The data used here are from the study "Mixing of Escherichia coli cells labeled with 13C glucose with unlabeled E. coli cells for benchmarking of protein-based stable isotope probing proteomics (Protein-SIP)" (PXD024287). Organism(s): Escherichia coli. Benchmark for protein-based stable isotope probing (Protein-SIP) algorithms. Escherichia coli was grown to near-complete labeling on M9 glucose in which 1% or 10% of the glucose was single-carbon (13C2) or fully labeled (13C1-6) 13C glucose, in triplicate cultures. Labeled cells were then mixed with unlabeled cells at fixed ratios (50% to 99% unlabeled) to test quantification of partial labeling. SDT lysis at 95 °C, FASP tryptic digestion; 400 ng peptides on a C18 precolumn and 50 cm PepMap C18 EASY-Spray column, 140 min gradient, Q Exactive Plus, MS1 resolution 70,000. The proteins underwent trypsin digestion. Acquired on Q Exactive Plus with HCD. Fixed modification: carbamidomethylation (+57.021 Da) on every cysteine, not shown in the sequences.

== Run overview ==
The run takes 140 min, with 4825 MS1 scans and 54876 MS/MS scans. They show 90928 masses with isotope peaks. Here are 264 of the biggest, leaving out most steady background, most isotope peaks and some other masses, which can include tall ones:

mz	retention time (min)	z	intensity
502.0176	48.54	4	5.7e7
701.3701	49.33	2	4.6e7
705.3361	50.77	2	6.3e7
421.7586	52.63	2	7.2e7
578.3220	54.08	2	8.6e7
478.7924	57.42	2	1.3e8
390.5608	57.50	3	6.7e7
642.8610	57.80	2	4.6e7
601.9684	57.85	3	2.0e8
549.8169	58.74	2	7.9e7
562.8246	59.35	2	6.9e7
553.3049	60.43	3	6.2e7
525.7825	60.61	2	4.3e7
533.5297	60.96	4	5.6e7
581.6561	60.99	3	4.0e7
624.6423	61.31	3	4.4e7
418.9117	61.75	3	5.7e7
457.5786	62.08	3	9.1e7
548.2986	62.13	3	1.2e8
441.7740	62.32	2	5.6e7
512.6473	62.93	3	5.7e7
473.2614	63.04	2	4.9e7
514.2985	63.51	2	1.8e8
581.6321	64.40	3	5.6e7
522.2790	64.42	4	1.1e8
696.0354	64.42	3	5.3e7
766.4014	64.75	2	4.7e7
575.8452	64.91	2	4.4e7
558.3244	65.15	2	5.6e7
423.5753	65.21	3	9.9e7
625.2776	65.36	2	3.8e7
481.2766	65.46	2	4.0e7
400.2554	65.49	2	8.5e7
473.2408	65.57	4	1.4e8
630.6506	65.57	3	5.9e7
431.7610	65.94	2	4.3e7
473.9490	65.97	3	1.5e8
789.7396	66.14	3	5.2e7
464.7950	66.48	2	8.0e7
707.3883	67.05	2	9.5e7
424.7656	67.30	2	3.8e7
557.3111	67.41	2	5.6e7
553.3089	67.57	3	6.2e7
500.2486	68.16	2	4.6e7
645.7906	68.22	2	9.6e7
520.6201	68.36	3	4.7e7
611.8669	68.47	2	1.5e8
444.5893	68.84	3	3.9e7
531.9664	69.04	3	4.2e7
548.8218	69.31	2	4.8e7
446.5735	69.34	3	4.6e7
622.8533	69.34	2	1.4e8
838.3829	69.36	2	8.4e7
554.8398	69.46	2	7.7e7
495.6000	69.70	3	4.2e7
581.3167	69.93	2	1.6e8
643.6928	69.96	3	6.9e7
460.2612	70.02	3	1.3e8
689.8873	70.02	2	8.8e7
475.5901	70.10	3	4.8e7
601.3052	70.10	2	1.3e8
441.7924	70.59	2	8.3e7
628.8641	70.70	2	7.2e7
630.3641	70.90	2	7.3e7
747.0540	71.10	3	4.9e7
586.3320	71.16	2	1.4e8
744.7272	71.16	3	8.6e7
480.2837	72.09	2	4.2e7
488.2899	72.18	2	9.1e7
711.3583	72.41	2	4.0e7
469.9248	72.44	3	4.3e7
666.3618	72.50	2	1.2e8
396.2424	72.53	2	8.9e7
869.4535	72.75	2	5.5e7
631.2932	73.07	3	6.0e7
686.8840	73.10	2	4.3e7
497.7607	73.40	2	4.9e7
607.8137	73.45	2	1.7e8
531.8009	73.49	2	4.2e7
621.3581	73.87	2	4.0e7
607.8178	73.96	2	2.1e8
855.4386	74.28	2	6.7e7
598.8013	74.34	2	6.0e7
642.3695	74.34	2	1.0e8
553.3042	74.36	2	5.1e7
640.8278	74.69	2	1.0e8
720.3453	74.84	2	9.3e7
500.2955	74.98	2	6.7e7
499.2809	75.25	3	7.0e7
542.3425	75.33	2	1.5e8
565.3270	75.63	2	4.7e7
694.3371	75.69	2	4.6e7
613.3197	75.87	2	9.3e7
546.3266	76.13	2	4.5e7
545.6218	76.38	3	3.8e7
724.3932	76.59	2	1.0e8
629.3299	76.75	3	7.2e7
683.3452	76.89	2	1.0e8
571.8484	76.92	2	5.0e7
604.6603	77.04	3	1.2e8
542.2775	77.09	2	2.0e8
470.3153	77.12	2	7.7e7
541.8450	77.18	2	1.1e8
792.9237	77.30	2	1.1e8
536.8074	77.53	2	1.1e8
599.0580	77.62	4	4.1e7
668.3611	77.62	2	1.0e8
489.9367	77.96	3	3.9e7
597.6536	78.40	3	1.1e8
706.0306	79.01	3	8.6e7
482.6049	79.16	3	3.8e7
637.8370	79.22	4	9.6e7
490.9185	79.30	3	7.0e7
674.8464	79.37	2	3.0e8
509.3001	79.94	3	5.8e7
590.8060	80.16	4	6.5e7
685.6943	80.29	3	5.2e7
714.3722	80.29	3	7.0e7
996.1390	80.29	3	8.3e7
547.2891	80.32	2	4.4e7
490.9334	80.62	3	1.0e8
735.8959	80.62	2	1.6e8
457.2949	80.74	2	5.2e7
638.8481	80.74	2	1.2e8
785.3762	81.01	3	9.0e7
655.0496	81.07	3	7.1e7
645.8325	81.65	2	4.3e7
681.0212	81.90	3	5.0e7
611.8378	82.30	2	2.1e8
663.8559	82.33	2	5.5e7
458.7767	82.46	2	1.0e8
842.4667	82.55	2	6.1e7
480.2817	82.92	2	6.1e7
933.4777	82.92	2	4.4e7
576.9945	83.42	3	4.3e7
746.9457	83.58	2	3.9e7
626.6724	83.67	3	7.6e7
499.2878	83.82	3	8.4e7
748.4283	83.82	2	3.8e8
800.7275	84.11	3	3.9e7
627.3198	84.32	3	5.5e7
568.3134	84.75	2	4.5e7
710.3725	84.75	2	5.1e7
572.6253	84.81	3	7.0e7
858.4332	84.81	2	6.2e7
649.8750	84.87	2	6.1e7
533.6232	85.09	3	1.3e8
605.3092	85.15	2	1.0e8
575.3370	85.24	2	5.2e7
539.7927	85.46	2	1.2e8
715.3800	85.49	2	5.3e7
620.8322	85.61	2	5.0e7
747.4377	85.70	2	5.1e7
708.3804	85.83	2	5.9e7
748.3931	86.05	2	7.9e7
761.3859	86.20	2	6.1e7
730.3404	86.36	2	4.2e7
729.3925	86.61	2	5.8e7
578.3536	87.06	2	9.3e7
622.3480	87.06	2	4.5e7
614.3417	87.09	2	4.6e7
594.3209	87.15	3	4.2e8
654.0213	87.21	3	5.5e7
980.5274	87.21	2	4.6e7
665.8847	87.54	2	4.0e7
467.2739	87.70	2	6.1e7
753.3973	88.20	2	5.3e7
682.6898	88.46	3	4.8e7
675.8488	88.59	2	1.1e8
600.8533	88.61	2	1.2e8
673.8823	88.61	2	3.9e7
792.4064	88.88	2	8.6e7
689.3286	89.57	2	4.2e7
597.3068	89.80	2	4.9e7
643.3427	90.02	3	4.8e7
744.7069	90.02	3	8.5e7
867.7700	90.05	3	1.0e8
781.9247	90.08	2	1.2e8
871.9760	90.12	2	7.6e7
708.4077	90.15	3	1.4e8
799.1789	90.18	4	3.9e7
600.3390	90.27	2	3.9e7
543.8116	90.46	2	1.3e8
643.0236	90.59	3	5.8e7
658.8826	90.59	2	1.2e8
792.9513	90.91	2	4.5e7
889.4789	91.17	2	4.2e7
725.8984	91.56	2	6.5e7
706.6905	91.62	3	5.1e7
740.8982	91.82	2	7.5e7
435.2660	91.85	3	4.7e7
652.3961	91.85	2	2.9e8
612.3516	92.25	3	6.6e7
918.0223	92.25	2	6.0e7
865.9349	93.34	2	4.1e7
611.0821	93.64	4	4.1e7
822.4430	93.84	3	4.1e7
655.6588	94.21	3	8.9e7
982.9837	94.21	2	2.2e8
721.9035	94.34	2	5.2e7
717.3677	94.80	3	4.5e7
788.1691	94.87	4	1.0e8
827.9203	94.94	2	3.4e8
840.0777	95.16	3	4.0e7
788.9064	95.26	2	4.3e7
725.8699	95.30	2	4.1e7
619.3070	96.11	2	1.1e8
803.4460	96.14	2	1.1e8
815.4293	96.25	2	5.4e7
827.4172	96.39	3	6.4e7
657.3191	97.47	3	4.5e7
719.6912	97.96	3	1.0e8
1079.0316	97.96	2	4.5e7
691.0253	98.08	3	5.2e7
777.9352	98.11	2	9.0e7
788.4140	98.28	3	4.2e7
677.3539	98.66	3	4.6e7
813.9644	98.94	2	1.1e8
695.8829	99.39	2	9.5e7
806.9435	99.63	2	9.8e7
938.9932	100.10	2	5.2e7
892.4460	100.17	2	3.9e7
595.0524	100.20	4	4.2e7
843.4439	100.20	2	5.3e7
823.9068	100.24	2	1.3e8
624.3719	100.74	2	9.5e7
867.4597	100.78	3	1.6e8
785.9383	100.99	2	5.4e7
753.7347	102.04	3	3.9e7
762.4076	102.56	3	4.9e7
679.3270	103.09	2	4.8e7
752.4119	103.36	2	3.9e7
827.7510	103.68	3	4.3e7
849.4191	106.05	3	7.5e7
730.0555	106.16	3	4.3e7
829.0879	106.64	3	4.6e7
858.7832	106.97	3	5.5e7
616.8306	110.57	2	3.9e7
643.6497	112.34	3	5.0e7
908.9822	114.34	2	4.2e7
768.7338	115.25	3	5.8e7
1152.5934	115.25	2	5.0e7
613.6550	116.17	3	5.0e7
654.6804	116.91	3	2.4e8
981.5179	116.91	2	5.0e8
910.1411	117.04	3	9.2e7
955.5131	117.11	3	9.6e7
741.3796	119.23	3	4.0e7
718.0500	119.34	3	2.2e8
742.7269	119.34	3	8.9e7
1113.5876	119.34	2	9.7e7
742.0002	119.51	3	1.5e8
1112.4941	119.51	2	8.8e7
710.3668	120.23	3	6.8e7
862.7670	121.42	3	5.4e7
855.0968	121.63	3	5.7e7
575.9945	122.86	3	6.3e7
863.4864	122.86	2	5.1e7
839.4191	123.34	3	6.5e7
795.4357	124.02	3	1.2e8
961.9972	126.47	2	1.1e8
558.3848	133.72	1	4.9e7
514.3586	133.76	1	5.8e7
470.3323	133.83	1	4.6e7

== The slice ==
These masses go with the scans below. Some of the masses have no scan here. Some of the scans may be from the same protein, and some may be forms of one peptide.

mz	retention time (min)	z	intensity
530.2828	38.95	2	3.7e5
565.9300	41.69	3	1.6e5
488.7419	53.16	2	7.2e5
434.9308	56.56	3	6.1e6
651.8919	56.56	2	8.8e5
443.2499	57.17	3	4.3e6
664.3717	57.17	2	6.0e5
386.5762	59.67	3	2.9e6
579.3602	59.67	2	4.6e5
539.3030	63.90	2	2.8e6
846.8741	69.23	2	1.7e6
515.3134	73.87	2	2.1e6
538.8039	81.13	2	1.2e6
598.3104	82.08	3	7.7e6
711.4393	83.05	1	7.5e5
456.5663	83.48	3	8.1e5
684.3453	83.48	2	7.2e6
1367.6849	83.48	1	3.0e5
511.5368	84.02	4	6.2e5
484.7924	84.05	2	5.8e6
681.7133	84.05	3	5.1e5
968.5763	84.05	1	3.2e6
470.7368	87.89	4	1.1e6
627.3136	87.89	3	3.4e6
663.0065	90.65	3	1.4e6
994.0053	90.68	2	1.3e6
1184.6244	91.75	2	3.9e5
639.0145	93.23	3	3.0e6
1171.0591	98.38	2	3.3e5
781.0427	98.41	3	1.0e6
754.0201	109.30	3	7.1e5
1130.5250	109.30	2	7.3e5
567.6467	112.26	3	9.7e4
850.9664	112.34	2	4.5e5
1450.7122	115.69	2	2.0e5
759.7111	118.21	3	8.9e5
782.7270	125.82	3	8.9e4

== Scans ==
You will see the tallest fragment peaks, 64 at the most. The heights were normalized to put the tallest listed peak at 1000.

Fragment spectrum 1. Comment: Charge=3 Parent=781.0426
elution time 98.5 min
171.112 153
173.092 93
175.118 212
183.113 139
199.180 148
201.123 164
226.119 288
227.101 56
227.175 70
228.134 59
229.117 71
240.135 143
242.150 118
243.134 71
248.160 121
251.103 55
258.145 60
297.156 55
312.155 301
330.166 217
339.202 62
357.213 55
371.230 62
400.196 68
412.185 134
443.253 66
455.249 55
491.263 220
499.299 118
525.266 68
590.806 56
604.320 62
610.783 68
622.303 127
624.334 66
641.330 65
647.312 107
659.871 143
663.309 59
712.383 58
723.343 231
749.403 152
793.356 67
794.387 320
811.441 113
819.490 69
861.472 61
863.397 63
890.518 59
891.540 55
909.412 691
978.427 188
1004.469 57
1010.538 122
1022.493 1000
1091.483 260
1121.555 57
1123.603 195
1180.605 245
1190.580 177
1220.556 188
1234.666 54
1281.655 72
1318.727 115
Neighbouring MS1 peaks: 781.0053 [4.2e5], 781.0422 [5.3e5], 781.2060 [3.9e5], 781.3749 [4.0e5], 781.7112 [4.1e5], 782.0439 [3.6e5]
Putative peptide: LSELGNQYSNNVLDATMGWTK (99%)
Protein: Oligopeptidase A (prlC, P27298)
Peak labels: {"1022.493": "y9", "909.412": "y8", "794.387": "y7", "312.155": "b3-H2O", "723.343": "y6", "491.263": "y4", "330.166": "b3", "1220.556": "b11", "201.123": "b2", "171.112": "int. LG", "183.113": "b2-H2O", "622.303": "y5", "248.160": "y2", "173.092": "int. AT", "243.134": "int. EL", "229.117": "int. LD", "443.253": "b4", "1121.555": "y10", "251.103": "int. YS"}

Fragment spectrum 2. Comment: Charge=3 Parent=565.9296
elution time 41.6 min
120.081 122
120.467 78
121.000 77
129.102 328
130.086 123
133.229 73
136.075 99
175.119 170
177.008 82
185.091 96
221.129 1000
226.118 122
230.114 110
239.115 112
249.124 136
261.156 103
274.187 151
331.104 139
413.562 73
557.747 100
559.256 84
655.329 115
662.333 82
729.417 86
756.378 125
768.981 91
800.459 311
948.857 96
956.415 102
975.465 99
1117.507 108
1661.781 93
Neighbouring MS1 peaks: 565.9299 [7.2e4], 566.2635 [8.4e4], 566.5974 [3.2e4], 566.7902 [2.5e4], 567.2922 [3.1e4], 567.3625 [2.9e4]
Putative peptide: TFTTQETMTNAHSAR (90%)
Protein: Glucose-6-phosphate isomerase (pgi, P0A6T2)
Peak labels: {"221.129": "a2", "175.119": "y1", "249.124": "b2", "756.378": "y7", "120.081": "immonium F", "655.329": "y6", "1117.507": "y10", "559.256": "y10(2+)"}

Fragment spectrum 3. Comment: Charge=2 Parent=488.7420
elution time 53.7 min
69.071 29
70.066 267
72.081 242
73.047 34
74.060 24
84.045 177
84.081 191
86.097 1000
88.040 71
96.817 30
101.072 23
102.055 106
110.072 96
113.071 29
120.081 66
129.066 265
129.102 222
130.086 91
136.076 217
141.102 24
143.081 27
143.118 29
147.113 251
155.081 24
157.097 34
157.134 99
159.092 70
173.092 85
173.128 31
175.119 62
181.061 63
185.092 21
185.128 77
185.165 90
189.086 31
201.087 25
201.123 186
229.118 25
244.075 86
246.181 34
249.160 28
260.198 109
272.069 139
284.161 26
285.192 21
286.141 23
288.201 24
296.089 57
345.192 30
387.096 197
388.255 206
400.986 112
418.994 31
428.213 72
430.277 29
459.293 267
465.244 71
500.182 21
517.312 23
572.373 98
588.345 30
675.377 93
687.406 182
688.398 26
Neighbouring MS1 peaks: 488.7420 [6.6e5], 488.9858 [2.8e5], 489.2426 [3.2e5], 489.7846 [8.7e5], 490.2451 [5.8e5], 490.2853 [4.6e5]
Putative peptide: ECDLAGAIK (99%)
Protein: Glucose-6-phosphate isomerase (pgi, P0A6T2)
Peak labels: {"86.097": "immonium L/I", "459.293": "y5", "129.066": "int. AG", "147.113": "y1", "129.102": "y1-H2O", "388.255": "y4", "387.096": "b3-H2O", "84.081": "immonium K-NH3", "201.123": "int. DL-CO", "687.406": "y7", "84.045": "immonium E-H2O", "272.069": "b2-H2O", "260.198": "y2", "102.055": "a1", "157.134": "int. LA-CO", "572.373": "y6", "130.086": "y1-NH3", "185.128": "int. LA", "88.040": "immonium D", "229.118": "int. DL", "101.072": "int. AG-CO", "500.182": "b4-H2O"}

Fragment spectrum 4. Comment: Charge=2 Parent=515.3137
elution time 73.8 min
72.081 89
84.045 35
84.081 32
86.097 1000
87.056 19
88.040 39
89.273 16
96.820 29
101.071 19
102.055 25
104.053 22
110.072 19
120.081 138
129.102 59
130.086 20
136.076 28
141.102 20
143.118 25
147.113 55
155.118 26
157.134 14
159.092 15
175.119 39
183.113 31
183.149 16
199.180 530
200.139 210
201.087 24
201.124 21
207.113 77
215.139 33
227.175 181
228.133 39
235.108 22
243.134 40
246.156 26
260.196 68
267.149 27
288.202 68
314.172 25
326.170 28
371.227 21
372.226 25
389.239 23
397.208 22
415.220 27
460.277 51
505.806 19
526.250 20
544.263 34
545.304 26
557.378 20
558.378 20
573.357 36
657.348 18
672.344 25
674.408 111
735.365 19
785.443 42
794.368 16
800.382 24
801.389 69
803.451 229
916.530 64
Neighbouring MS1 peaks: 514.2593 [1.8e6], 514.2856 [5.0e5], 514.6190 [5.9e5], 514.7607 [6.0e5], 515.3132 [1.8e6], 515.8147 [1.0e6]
Putative peptide: ILETLAEIK (99%)
Protein: Oligopeptidase A (prlC, P27298)
Peak labels: {"86.097": "immonium L/I", "199.180": "a2", "803.451": "y7", "227.175": "b2", "674.408": "y6", "260.196": "y2", "916.530": "y8", "129.102": "y1-H2O", "147.113": "y1", "460.277": "y4", "785.443": "y7-H2O", "243.134": "int. LE", "573.357": "y5", "84.045": "immonium E-H2O", "215.139": "int. TL", "84.081": "immonium K-NH3", "415.220": "int. ETLA", "102.055": "immonium E", "314.172": "int. LAE", "201.087": "int. AE", "389.239": "y3", "371.227": "y3-H2O", "130.086": "y1-NH3"}

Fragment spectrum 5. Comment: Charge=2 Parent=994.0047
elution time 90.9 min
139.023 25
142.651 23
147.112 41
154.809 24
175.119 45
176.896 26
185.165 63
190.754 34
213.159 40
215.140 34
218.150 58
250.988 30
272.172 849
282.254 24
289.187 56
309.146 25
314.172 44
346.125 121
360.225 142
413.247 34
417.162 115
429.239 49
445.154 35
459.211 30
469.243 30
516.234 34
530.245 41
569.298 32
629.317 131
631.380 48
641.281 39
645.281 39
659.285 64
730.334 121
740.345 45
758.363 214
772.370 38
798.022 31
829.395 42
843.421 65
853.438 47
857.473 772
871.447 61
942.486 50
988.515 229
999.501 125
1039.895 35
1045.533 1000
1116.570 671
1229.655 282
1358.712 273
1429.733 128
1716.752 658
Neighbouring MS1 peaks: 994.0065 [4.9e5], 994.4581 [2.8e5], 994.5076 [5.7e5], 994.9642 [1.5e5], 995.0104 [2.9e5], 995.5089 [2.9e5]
Putative peptide: LVTDEAELAGMPESALAAAK (99%)
Protein: Oligopeptidase A (prlC, P27298)
Peak labels: {"1045.533": "y11", "857.473": "y9", "1116.570": "y12", "1229.655": "y13", "1358.712": "y14", "988.515": "y10", "758.363": "b7", "360.225": "y4", "629.317": "b6", "1429.733": "y15", "999.501": "b10", "346.125": "int. TDE", "417.162": "int. TDEA", "185.165": "a2", "871.447": "b8", "218.150": "y2", "289.187": "y3", "942.486": "b9", "429.239": "b4", "631.380": "y7", "853.438": "b8-H2O", "740.345": "b7-H2O", "314.172": "int. AEL", "147.112": "y1", "213.159": "b2", "445.154": "int. DEAE", "569.298": "int. PESALA"}

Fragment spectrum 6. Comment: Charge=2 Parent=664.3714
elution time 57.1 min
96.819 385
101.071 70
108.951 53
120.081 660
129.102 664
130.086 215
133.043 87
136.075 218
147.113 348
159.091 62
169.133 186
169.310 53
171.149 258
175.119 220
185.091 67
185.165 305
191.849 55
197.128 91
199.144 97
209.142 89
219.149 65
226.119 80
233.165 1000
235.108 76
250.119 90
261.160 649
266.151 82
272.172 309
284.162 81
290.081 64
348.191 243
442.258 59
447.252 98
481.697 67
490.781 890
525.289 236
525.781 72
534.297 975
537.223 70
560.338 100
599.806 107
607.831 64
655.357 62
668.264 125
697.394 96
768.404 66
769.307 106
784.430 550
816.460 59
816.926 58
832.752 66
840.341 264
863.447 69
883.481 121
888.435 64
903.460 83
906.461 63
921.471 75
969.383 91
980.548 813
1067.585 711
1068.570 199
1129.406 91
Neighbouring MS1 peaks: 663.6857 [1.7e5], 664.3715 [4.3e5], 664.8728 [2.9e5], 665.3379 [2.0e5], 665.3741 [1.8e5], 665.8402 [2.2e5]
Putative peptide: IFSPVSHLNSVK (99%)
Protein: Oligopeptidase A (prlC, P27298)
Peak labels: {"233.165": "a2", "534.297": "y10(2+)", "490.781": "y9(2+)", "980.548": "y9", "1067.585": "y10", "129.102": "y1-H2O", "120.081": "immonium F", "261.160": "b2", "784.430": "y7", "147.113": "y1", "348.191": "b3", "525.289": "y10-H2O(2+)", "130.086": "y1-NH3", "169.133": "int. PV-CO", "560.338": "y5", "447.252": "y4", "697.394": "y6", "197.128": "int. PV", "266.151": "int. SPV-H2O", "284.162": "int. SPV", "235.108": "int. FS", "525.781": "y10-NH3(2+)", "185.091": "int. SP", "768.404": "b7", "607.831": "y11(2+)", "442.258": "y8(2+)"}

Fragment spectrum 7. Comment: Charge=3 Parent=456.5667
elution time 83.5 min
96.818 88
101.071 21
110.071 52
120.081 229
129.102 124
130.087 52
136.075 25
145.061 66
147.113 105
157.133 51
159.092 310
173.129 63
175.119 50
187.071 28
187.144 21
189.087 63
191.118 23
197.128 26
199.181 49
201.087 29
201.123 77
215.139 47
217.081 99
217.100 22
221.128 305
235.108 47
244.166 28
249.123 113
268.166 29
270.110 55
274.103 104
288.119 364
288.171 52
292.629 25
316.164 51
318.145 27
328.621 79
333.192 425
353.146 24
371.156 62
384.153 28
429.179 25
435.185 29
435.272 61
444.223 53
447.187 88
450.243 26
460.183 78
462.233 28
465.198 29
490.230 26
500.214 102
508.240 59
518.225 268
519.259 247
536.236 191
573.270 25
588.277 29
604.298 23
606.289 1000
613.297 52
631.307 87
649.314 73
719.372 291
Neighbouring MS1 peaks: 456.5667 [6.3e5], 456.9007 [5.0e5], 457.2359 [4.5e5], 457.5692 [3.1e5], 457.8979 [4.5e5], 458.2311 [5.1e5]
Putative peptide: TFSEAIISGEWK (99%)
Protein: Glucose-6-phosphate isomerase (pgi, P0A6T2)
Peak labels: {"606.289": "y5", "333.192": "y2", "288.119": "int. SEA", "159.092": "immonium W", "221.128": "a2", "719.372": "y6", "518.225": "b5-H2O", "519.259": "y4", "120.081": "immonium F", "536.236": "b5", "129.102": "y1-H2O", "249.123": "b2", "147.113": "y1", "274.103": "int. SGE", "217.081": "int. SE", "447.187": "b4-H2O", "631.307": "b6-H2O", "460.183": "int. SGEW", "201.123": "int. IS", "649.314": "b6", "145.061": "int. SG", "173.129": "int. IS-CO", "189.087": "int. SE-CO", "508.240": "a5", "270.110": "int. SEA-H2O", "444.223": "y3-H2O", "130.087": "y1-NH3", "316.164": "y2-NH3", "235.108": "int. FS", "435.185": "int. FSEA", "465.198": "b4", "201.087": "int. EA", "588.277": "y5-H2O", "187.071": "int. GE", "462.233": "y3", "318.145": "b3-H2O"}

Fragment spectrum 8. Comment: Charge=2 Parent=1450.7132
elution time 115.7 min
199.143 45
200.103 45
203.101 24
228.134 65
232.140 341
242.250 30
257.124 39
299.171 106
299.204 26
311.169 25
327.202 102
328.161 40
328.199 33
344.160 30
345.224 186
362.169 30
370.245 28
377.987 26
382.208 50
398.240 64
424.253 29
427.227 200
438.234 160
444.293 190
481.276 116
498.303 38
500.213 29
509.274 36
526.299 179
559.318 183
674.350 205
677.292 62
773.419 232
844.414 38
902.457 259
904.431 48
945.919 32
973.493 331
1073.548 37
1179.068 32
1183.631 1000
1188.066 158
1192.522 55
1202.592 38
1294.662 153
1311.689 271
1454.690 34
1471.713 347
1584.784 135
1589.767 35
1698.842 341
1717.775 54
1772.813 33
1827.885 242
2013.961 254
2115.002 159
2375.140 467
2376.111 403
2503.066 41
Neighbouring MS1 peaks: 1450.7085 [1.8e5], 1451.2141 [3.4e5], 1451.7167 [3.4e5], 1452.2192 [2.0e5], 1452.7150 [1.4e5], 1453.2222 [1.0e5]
Putative peptide: VVAQGAPYTWENLCQPLAEVDDVLGR (99%)
Protein: Oligopeptidase A (prlC, P27298)
Peak labels: {"1183.631": "y11", "2375.140": "y20", "1471.713": "y13", "232.140": "y2", "1698.842": "y15", "973.493": "y9", "1311.689": "y12", "902.457": "y8", "2013.961": "y17", "1827.885": "y16", "773.419": "y7", "674.350": "y6", "444.293": "y4", "345.224": "y3", "559.318": "y5", "526.299": "b6", "438.234": "b5-NH3", "2115.002": "y18", "1188.066": "y20(2+)", "1294.662": "y12-NH3", "1584.784": "y14", "299.171": "int. VAQ", "228.134": "int. NL", "398.240": "b4", "677.292": "int. PYTWE", "1717.775": "b15", "199.143": "b2", "200.103": "int. AQ", "328.161": "int. AQGA", "257.124": "int. AQG", "498.303": "a6", "1202.592": "b11", "1073.548": "b10", "509.274": "b6-NH3", "1589.767": "b14", "1454.690": "y13-NH3", "328.199": "y3-NH3", "1179.068": "y20-H2O(2+)", "362.169": "int. PYT", "344.160": "int. PYT-H2O", "370.245": "a4"}

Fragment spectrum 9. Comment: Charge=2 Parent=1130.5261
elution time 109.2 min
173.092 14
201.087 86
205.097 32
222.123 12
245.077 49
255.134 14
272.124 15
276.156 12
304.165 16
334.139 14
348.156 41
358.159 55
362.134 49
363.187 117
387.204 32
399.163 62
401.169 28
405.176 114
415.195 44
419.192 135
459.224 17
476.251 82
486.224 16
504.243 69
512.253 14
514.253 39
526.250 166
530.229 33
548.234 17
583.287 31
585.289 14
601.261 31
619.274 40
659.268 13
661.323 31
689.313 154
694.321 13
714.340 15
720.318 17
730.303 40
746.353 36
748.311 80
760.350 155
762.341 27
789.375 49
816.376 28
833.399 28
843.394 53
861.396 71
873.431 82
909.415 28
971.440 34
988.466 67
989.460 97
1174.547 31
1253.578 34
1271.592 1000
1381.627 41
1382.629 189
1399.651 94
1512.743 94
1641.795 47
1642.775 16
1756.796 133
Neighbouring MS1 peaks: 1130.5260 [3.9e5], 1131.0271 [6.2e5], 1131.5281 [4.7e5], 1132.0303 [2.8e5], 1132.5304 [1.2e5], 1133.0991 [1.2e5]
Putative peptide: AEFGVDELQPWDIAYYSEK (99%)
Protein: Oligopeptidase A (prlC, P27298)
Peak labels: {"1271.592": "y10", "1382.629": "y11-NH3", "526.250": "y4", "760.350": "y6", "689.313": "y5", "419.192": "int. FGVD", "1756.796": "y14", "363.187": "y3", "405.176": "b4", "989.460": "b9", "1512.743": "y12", "1399.651": "y11", "201.087": "b2", "476.251": "a5", "873.431": "y7", "748.311": "b7", "861.396": "b8", "504.243": "b5", "988.466": "y8", "399.163": "int. PWD", "358.159": "int. DEL", "843.394": "b8-H2O", "245.077": "int. DE", "1641.795": "y13", "415.195": "int. WDI", "1381.627": "y11-H2O", "348.156": "b3", "619.274": "b6", "730.303": "b7-H2O", "746.353": "int. PWDIAY", "1253.578": "y10-H2O", "971.440": "b9-H2O", "205.097": "int. FG", "1174.547": "y9", "583.287": "int. PWDIA", "601.261": "b6-H2O", "401.169": "int. GVDE", "833.399": "a8", "720.318": "a7", "304.165": "int. FGV", "272.124": "int. GVD", "173.092": "a2", "334.139": "int. EFG", "512.253": "int. PWDI", "276.156": "y2"}

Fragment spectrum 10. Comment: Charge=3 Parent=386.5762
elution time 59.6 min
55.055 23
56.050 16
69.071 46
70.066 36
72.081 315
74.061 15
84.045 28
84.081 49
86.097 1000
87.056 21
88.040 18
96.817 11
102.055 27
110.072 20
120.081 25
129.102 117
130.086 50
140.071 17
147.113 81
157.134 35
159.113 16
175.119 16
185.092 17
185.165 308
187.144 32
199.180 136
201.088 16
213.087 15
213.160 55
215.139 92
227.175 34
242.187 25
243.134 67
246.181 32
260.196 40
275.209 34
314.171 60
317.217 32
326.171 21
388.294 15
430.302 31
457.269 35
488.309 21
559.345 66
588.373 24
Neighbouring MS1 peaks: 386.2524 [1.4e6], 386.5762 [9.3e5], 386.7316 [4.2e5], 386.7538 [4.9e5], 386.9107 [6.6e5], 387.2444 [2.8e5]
Against scan 4, this peptide measures about 128.09 Da heavier. The peaks in common include that scan's b2 and y1. Moved by the same mass: that scan's y2 to 388.294 (y3 here), y4 to 588.373 (y5 here).
Putative peptide: ILETLAEIKK (99%)
Protein: Oligopeptidase A (prlC, P27298)
Peak labels: {"86.097": "immonium L/I", "199.180": "a2", "129.102": "y1-H2O", "215.139": "int. TL", "147.113": "y1", "243.134": "int. LE", "314.171": "int. LAE", "130.086": "y1-NH3", "84.081": "immonium K-NH3", "457.269": "b4", "227.175": "b2", "275.209": "y2", "187.144": "int. TL-CO", "84.045": "immonium E-H2O", "102.055": "immonium E", "242.187": "int. IK", "588.373": "y5", "201.088": "int. AE", "74.061": "y1(2+)", "388.294": "y3"}

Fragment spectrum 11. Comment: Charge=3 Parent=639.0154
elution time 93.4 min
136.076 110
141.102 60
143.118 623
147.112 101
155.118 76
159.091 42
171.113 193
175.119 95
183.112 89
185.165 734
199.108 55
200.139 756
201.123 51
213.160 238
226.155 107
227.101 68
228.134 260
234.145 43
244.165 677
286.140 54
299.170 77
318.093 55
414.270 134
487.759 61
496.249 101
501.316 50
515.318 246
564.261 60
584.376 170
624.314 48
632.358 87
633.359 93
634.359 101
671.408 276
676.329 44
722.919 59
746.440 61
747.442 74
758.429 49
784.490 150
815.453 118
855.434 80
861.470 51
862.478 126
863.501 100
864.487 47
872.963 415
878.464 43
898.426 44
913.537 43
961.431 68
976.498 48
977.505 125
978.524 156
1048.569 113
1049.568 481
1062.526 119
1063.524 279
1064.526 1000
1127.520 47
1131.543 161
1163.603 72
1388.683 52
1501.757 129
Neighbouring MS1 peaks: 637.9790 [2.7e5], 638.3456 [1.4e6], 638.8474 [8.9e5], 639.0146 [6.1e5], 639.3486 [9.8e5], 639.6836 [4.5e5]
Putative peptide: AVDNALRDFELSGIGLPK (99%)
Protein: Oligopeptidase A (prlC, P27298)
Peak labels: {"244.165": "y2", "143.118": "a2", "872.963": "y16(2+)", "671.408": "y7", "228.134": "int. GIG", "171.113": "b2", "584.376": "y6", "1131.543": "b10", "784.490": "y8", "414.270": "y4", "1501.757": "b14", "815.453": "y15(2+)", "226.155": "y2-H2O", "147.112": "y1", "855.434": "b8", "299.170": "int. NAL", "722.919": "y13(2+)", "286.140": "b3", "1388.683": "b13", "758.429": "y14(2+)", "913.537": "y9"}

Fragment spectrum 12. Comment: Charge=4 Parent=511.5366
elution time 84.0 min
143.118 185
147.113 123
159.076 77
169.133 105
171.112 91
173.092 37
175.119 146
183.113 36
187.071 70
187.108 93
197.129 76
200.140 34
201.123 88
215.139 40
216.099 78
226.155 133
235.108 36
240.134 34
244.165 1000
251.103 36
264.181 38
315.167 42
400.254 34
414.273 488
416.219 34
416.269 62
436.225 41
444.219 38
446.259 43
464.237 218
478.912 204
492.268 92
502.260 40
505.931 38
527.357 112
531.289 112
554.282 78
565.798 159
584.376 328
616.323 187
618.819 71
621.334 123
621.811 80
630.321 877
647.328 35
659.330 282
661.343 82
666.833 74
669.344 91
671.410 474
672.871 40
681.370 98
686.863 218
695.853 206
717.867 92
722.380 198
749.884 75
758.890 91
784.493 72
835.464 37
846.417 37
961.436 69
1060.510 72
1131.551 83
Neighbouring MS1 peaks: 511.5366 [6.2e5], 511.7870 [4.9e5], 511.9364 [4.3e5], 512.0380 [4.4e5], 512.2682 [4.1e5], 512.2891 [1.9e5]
Relative to scan 11, the neutral mass is about 128.09 Da heavier. The peaks in common include that scan's y1, y2, y4, y6, y7 and y8.
Putative peptide: KAVDNALRDFELSGIGLPK (99%)
Protein: Oligopeptidase A (prlC, P27298)
Peak labels: {"244.165": "y2", "630.321": "b11(2+)", "414.273": "y4", "671.410": "y7", "584.376": "y6", "686.863": "b12(2+)", "143.118": "int. AV-CO", "565.798": "b10(2+)", "226.155": "y2-H2O", "147.113": "y1", "527.357": "y5", "492.268": "b9(2+)", "171.112": "int. AV", "758.890": "b14(2+)", "201.123": "int. LS", "621.811": "b11-NH3(2+)", "749.884": "b14-H2O(2+)", "784.493": "y8", "315.167": "int. SGIG", "264.181": "y5(2+)", "183.113": "b2-NH3", "200.140": "b2"}

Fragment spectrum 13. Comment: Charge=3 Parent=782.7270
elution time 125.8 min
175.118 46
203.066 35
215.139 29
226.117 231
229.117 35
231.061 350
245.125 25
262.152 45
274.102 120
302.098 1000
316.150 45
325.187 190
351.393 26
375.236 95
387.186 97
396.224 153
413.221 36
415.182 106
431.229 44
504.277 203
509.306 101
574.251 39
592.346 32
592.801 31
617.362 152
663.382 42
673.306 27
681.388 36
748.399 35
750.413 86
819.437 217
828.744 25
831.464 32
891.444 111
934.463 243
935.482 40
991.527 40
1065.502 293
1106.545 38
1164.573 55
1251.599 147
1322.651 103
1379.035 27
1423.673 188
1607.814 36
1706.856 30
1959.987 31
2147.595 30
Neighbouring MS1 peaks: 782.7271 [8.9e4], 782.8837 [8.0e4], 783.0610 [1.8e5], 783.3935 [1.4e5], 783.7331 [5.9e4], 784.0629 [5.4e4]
Putative peptide: DDAIPQVALTASVMDAMLELSR (99%)
Protein: Arabinose 5-phosphate isomerase GutQ (gutQ, Q8X4S5)
Peak labels: {"302.098": "b3", "231.061": "b2", "1065.502": "y9", "934.463": "y8", "226.117": "int. PQ", "819.437": "y7", "504.277": "y4", "325.187": "int. PQV", "1423.673": "y13", "396.224": "int. PQVA", "617.362": "y5", "1251.599": "y11", "274.102": "a3", "415.182": "b4", "1322.651": "y12", "509.306": "int. PQVAL", "387.186": "a4", "375.236": "y3", "1164.573": "y10", "175.118": "y1", "262.152": "y2", "1607.814": "y15", "203.066": "a2", "748.399": "y6", "1706.856": "y16", "215.139": "int. LT", "245.125": "y2-NH3"}

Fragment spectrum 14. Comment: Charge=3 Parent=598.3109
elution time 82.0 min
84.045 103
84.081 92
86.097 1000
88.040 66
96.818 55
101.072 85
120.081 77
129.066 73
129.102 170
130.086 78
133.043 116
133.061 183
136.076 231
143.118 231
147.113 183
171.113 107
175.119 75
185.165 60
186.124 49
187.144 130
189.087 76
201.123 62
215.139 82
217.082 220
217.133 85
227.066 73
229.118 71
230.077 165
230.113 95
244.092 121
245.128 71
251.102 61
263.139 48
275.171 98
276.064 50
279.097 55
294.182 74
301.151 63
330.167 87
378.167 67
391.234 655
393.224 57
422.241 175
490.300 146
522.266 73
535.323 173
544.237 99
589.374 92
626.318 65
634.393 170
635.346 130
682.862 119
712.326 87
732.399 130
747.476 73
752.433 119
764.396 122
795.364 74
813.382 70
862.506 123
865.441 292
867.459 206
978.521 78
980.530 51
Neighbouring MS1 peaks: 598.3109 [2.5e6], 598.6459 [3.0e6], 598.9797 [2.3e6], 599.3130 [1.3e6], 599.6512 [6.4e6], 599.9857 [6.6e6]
Putative peptide: DQGKDPATLDYVVPFK (99%)
Protein: Glucose-6-phosphate isomerase (pgi, P0A6T2)
Peak labels: {"86.097": "immonium L/I", "391.234": "y3", "136.076": "immonium Y", "867.459": "y7", "147.113": "y1", "129.102": "y1-H2O", "490.300": "y4", "187.144": "int. TL-CO", "244.092": "b2", "752.433": "y6", "682.862": "y12(2+)", "84.045": "immonium Q-NH3", "544.237": "b5", "589.374": "y5", "84.081": "immonium K-NH3", "712.326": "b7", "217.133": "int. PF-CO", "101.072": "immonium Q", "215.139": "int. TL", "130.086": "y1-NH3", "120.081": "immonium F", "294.182": "y2", "795.364": "b8-H2O", "227.066": "b2-NH3", "245.128": "int. PF", "229.118": "int. LD", "813.382": "b8", "378.167": "int. DYV", "88.040": "a1", "301.151": "int. GKD", "201.123": "int. LD-CO", "251.102": "int. DY-CO", "279.097": "int. DY", "186.124": "int. GK", "263.139": "int. YV"}
Probably co-isolated: TDITELEAFR [z=2] - y1 175.119, b2 217.082, b3 330.167, y3 393.224, y4 522.266, y5 635.346, y6 764.396, y7 865.441, y8 978.521

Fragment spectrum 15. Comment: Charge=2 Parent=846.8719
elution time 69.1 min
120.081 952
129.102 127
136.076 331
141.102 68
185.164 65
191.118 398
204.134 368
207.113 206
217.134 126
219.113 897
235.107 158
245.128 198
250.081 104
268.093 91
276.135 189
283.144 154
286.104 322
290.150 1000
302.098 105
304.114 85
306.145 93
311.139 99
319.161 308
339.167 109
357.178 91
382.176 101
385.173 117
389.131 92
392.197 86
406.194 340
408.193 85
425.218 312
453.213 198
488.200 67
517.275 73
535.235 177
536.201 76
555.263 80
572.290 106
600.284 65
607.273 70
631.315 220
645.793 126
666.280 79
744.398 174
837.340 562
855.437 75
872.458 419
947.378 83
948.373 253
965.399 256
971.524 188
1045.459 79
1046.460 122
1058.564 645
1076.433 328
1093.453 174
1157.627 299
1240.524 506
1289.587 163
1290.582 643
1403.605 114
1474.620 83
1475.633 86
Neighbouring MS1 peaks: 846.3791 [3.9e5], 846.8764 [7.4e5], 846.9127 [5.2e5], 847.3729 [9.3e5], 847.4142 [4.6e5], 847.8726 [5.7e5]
Putative peptide: FAAYFQQGNMESN(+0.98)GK (99%)
Protein: Glucose-6-phosphate isomerase (pgi, P0A6T2)
Peak labels: {"290.150": "b3", "120.081": "immonium F", "219.113": "b2", "837.340": "y8", "1240.524": "y11", "191.118": "a2", "204.134": "y2", "406.194": "y4", "136.076": "immonium Y", "1076.433": "y10-NH3", "425.218": "a4", "319.161": "y3", "965.399": "y9", "948.373": "y9-NH3", "207.113": "int. AY-CO", "453.213": "b4", "276.135": "int. FQ", "535.235": "y5", "1093.453": "y10", "235.107": "int. AY", "283.144": "int. YF-CO", "129.102": "y1-H2O", "572.290": "a5", "382.176": "int. AYF", "311.139": "int. YF", "306.145": "int. AAY", "389.131": "int. ESN(+0.98)G", "1475.633": "y13 iso1", "1474.620": "y13", "666.280": "y6", "600.284": "b5"}

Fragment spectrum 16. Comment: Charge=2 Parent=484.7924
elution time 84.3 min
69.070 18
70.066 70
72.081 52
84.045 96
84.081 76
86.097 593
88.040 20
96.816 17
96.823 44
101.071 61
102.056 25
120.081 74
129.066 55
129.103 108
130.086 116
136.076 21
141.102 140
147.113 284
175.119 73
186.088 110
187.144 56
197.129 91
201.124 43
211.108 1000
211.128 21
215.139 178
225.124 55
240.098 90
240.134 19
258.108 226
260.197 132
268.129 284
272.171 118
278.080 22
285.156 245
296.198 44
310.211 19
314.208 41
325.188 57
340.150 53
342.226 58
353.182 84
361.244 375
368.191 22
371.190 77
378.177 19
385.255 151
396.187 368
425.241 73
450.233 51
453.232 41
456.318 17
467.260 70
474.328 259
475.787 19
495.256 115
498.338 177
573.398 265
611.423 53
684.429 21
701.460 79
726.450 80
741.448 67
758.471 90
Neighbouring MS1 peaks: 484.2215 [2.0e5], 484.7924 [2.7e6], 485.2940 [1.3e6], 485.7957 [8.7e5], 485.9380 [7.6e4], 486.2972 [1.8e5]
Putative peptide: ELDLIIPR (99%)
Protein: Arabinose 5-phosphate isomerase GutQ (gutQ, Q8X4S5)
Peak labels: {"86.097": "immonium L/I", "215.139": "a2", "498.338": "y4", "385.255": "y3", "272.171": "y2", "84.045": "immonium E-H2O", "726.450": "y6", "175.119": "y1", "70.066": "immonium P", "225.124": "b2-H2O", "340.150": "b3-H2O", "611.423": "y5", "453.232": "b4-H2O", "102.056": "a1", "88.040": "immonium D", "475.787": "precursor-H2O(2+)"}

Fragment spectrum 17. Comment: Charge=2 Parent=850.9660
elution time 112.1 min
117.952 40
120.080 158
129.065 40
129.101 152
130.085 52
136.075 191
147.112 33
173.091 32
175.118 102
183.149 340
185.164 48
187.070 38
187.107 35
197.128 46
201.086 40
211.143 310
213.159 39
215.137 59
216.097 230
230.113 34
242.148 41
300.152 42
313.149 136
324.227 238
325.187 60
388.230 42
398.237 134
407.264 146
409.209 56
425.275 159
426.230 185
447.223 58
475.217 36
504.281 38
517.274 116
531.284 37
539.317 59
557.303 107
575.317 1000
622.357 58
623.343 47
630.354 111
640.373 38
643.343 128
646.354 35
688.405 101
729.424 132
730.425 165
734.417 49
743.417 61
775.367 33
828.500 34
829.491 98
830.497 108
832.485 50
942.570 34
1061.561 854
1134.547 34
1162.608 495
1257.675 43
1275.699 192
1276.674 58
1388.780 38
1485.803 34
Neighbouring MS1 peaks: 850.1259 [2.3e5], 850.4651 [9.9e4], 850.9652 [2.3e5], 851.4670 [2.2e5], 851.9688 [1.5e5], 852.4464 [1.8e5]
Putative peptide: TNPLLTPFELPPFSK (99%)
Protein: Oligopeptidase A (prlC, P27298)
Peak labels: {"575.317": "y5", "1061.561": "y9", "1162.608": "y10", "183.149": "int. PL-CO", "211.143": "int. PL", "324.227": "int. PLL", "216.097": "b2", "1275.699": "y11", "426.230": "b4", "425.275": "int. PLLT", "120.080": "immonium F", "129.101": "y1-H2O", "313.149": "b3", "398.237": "a4", "557.303": "y5-H2O", "688.405": "y6", "743.417": "y13(2+)", "325.187": "int. NPL", "215.137": "int. LT", "539.317": "b5", "622.357": "b6-H2O", "409.209": "b4-NH3", "130.085": "y1-NH3", "734.417": "y13-H2O(2+)", "197.128": "int. LT-H2O", "1257.675": "y11-H2O", "1388.780": "y12", "531.284": "y9(2+)", "475.217": "int. TPFE", "147.112": "y1"}

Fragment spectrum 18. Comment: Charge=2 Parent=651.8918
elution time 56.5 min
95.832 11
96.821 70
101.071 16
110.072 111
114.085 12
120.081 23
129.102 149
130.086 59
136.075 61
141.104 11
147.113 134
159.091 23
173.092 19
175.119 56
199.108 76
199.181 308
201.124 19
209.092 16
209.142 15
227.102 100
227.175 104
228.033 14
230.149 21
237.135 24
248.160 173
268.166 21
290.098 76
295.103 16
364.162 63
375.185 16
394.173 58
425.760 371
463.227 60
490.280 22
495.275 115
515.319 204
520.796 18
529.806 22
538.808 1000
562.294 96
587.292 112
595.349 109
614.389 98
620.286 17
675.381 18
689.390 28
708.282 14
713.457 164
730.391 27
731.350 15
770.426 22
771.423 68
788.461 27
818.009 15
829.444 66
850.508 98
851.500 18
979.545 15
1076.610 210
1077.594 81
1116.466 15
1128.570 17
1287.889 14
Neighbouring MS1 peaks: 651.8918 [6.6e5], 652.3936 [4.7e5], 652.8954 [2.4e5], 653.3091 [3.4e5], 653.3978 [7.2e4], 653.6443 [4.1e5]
Putative peptide: ILPEHVVPAVTK (99%)
Protein: Oligopeptidase A (prlC, P27298)
Peak labels: {"538.808": "y10(2+)", "425.760": "y8(2+)", "199.181": "a2", "1076.610": "y10", "515.319": "y5", "248.160": "y2", "713.457": "y7", "129.102": "y1-H2O", "147.113": "y1", "110.072": "immonium H", "595.349": "y11(2+)", "227.175": "b2", "227.102": "int. PE", "850.508": "y8", "614.389": "y6", "562.294": "int. PEHVV", "199.108": "int. PE-CO", "364.162": "int. PEH", "463.227": "int. PEHV", "130.086": "y1-NH3", "689.390": "b6", "788.461": "b7", "237.135": "int. HV", "490.280": "y9(2+)", "529.806": "y10-H2O(2+)", "230.149": "y2-H2O", "268.166": "int. VPA", "201.124": "int. VT", "209.092": "int. PE-H2O", "979.545": "y9"}

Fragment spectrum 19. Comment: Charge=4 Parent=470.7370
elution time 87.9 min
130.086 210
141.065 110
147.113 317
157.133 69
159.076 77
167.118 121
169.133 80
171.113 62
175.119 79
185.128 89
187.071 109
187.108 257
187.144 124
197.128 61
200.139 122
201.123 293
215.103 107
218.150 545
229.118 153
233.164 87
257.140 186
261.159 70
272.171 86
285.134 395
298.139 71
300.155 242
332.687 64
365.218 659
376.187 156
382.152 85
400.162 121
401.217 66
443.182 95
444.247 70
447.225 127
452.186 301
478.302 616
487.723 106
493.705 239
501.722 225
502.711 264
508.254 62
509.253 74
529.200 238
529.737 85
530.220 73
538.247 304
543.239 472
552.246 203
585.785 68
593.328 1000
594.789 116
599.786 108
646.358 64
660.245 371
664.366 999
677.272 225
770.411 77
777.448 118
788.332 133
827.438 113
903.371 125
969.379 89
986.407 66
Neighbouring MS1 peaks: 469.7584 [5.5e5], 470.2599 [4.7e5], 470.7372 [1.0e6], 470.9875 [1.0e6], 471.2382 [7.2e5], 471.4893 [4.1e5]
Putative peptide: HFDEMKDVTIADLFAK (99%)
Protein: Glucose-6-phosphate isomerase (pgi, P0A6T2)
Peak labels: {"593.328": "y5", "664.366": "y6", "365.218": "y3", "478.302": "y4", "218.150": "y2", "543.239": "b9-H2O(2+)", "285.134": "b2", "660.245": "b5", "147.113": "y1", "452.186": "b7(2+)", "201.123": "y2-NH3", "187.108": "int. DV-CO", "300.155": "int. IAD", "529.200": "b4", "501.722": "b8(2+)", "130.086": "y1-NH3", "552.246": "b9(2+)", "257.140": "a2", "376.187": "int. DLF", "229.118": "int. DL", "788.332": "b6", "447.225": "int. ADLF", "903.371": "b7", "200.139": "y2-H2O", "400.162": "b3", "777.448": "y7", "187.071": "int. AD", "599.786": "b10-H2O(2+)", "215.103": "int. DV", "443.182": "b7-H2O(2+)", "185.128": "int. IA", "233.164": "int. LF-CO", "382.152": "b3-H2O", "159.076": "int. AD-CO", "261.159": "int. LF", "444.247": "int. KDVT", "157.133": "int. IA-CO", "332.687": "y6(2+)", "646.358": "y6-H2O"}

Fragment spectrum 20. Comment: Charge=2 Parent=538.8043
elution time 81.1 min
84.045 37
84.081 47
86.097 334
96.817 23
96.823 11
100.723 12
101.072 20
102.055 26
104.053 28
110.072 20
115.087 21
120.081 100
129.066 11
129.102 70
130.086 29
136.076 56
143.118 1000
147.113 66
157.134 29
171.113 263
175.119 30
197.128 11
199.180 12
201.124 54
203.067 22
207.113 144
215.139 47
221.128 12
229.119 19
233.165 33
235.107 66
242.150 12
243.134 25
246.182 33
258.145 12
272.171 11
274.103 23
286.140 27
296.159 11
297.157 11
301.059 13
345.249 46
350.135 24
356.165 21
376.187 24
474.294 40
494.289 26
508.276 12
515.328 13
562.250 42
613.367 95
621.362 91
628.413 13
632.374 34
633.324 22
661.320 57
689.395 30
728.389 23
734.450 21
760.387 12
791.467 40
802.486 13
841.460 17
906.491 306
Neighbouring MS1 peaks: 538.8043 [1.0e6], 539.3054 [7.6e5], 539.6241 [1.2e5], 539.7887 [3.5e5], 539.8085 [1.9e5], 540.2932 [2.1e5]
Putative peptide: AVN(+0.98)GLFEVVK (99%)
Protein: Oligopeptidase A (prlC, P27298)
Peak labels: {"143.118": "a2", "86.097": "immonium L/I", "906.491": "y8", "171.113": "b2", "120.081": "immonium F", "621.362": "y5", "129.102": "y1-H2O", "147.113": "y1", "201.124": "int. EV-CO", "84.081": "immonium K-NH3", "345.249": "y3", "474.294": "y4", "791.467": "y7", "84.045": "immonium E-H2O", "246.182": "y2", "130.086": "y1-NH3", "286.140": "b3", "102.055": "immonium E", "376.187": "int. FEV", "734.450": "y6", "229.119": "int. EV", "258.145": "a3"}

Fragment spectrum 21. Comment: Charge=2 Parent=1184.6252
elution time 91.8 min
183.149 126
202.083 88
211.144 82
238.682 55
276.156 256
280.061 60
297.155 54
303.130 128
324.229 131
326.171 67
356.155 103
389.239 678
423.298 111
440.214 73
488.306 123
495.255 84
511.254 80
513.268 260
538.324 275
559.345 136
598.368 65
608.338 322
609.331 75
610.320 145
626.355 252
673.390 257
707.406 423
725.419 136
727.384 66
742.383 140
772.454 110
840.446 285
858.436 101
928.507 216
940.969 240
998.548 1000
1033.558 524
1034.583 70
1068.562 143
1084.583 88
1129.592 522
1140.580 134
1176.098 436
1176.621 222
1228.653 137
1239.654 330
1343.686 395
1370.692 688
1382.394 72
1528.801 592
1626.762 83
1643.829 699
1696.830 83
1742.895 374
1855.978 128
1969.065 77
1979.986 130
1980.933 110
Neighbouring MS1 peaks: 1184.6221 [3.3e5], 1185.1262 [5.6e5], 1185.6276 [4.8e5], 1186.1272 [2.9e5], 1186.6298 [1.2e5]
Putative peptide: SNTPILVDGKDVMPEVNAVLEK (99%)
Protein: Glucose-6-phosphate isomerase (pgi, P0A6T2)
Peak labels: {"998.548": "y9", "1643.829": "y15", "1370.692": "b13", "389.239": "y3", "1528.801": "y14", "1033.558": "y19(2+)", "1129.592": "y10", "1176.098": "precursor-NH3(2+)", "707.406": "b7-H2O", "1343.686": "y12", "1742.895": "y16", "1239.654": "b12", "608.338": "b6-H2O", "840.446": "b8", "538.324": "int. PILVD", "513.268": "b5", "673.390": "y6", "276.156": "y2", "626.355": "b6", "940.969": "b18(2+)", "928.507": "y17(2+)", "610.320": "int. PEVNAV", "1228.653": "y11", "725.419": "b7", "559.345": "y5", "1140.580": "b11", "324.229": "int. PIL", "1979.986": "b19", "1855.978": "y17", "303.130": "b3", "183.149": "int. PI-CO", "488.306": "y4", "423.298": "int. PILV", "772.454": "y7", "202.083": "b2", "495.255": "b5-H2O", "211.144": "int. PI", "511.254": "int. PEVNA", "1969.065": "y18", "609.331": "b6-NH3", "440.214": "int. PEVN", "326.171": "int. PEV", "727.384": "y13-H2O(2+)"}

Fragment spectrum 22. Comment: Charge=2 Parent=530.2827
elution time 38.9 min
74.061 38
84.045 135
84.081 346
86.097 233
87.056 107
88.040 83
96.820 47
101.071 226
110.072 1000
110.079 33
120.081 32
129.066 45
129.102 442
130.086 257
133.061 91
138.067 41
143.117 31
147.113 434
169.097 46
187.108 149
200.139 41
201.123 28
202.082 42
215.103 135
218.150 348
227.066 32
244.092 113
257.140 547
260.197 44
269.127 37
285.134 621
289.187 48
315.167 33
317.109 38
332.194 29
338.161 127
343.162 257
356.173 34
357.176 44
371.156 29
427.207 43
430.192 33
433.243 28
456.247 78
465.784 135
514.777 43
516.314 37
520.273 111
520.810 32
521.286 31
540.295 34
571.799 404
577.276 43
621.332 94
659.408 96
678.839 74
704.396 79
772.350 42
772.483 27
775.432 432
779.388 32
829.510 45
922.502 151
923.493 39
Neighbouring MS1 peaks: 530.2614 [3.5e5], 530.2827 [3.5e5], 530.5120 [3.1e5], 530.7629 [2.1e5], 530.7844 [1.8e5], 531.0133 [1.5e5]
Putative peptide: HFAALSTNAK (99%)
Protein: Glucose-6-phosphate isomerase (pgi, P0A6T2)
Peak labels: {"110.072": "immonium H", "285.134": "b2", "257.140": "a2", "129.102": "y1-H2O", "147.113": "y1", "775.432": "y8", "218.150": "y2", "84.081": "immonium K-NH3", "130.086": "y1-NH3", "86.097": "immonium L/I", "922.502": "y9", "338.161": "b3-H2O", "520.273": "y5", "87.056": "immonium N", "704.396": "y7", "427.207": "b4", "200.139": "y2-H2O", "74.061": "immonium T", "356.173": "b3", "540.295": "b5", "315.167": "y3-NH3", "120.081": "immonium F", "332.194": "y3", "433.243": "y4", "201.123": "y2-NH3"}

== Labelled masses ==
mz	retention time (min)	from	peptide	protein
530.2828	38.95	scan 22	HFAALSTNAK	pgi
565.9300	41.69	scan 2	TFTTQETMTNAHSAR	pgi
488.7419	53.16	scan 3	ECDLAGAIK	pgi
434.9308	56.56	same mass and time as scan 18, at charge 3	ILPEHVVPAVTK	prlC
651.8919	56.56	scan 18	ILPEHVVPAVTK	prlC
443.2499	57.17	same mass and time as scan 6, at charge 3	IFSPVSHLNSVK	prlC
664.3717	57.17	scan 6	IFSPVSHLNSVK	prlC
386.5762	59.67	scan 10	ILETLAEIKK	prlC
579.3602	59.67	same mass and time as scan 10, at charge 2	ILETLAEIKK	prlC
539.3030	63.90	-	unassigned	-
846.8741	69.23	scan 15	FAAYFQQGNMESN(+0.98)GK	pgi
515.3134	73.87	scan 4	ILETLAEIK	prlC
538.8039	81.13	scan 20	AVN(+0.98)GLFEVVK	prlC
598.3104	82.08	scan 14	DQGKDPATLDYVVPFK	pgi
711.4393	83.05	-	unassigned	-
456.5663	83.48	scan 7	TFSEAIISGEWK	pgi
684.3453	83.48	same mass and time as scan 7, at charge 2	TFSEAIISGEWK	pgi
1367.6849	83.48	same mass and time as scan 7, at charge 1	TFSEAIISGEWK	pgi
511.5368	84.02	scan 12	KAVDNALRDFELSGIGLPK	prlC
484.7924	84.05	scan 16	ELDLIIPR	gutQ
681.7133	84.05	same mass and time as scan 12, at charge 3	KAVDNALRDFELSGIGLPK	prlC
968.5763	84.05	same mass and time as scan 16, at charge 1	ELDLIIPR	gutQ
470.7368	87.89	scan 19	HFDEMKDVTIADLFAK	pgi
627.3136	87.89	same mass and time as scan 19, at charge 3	HFDEMKDVTIADLFAK	pgi
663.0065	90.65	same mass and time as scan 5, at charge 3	LVTDEAELAGMPESALAAAK	prlC
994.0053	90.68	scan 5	LVTDEAELAGMPESALAAAK	prlC
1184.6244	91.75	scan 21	SNTPILVDGKDVMPEVNAVLEK	pgi
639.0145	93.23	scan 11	AVDNALRDFELSGIGLPK	prlC
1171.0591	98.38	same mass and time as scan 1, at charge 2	LSELGNQYSNNVLDATMGWTK	prlC
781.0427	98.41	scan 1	LSELGNQYSNNVLDATMGWTK	prlC
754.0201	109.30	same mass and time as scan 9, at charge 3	AEFGVDELQPWDIAYYSEK	prlC
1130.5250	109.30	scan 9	AEFGVDELQPWDIAYYSEK	prlC
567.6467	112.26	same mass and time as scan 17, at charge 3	TNPLLTPFELPPFSK	prlC
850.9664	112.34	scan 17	TNPLLTPFELPPFSK	prlC
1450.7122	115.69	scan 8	VVAQGAPYTWENLCQPLAEVDDVLGR	prlC
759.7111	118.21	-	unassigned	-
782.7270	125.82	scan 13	DDAIPQVALTASVMDAMLELSR	gutQ

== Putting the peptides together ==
- Scans 1, 4, 5, 6, 8, 9, 10, 11, 12, 17, 18 and 20: 12 peptides of Oligopeptidase A (prlC, P27298). These scans cover residues 2-28, 40-77, 128-146, 159-199, 322-340, 362-371 and 573-582 of its 680 residues.
- Scans 2, 3, 7, 14, 15, 19, 21 and 22: 8 peptides of Glucose-6-phosphate isomerase (pgi, P0A6T2). These scans cover residues 18-33, 72-80, 105-126, 129-140, 209-223, 239-248, 345-359 and 446-461 of its 549 residues.
- Scans 13 and 16: 2 peptides of Arabinose 5-phosphate isomerase GutQ (gutQ, Q8X4S5). These scans cover residues 104-111 and 206-227 of its 321 residues.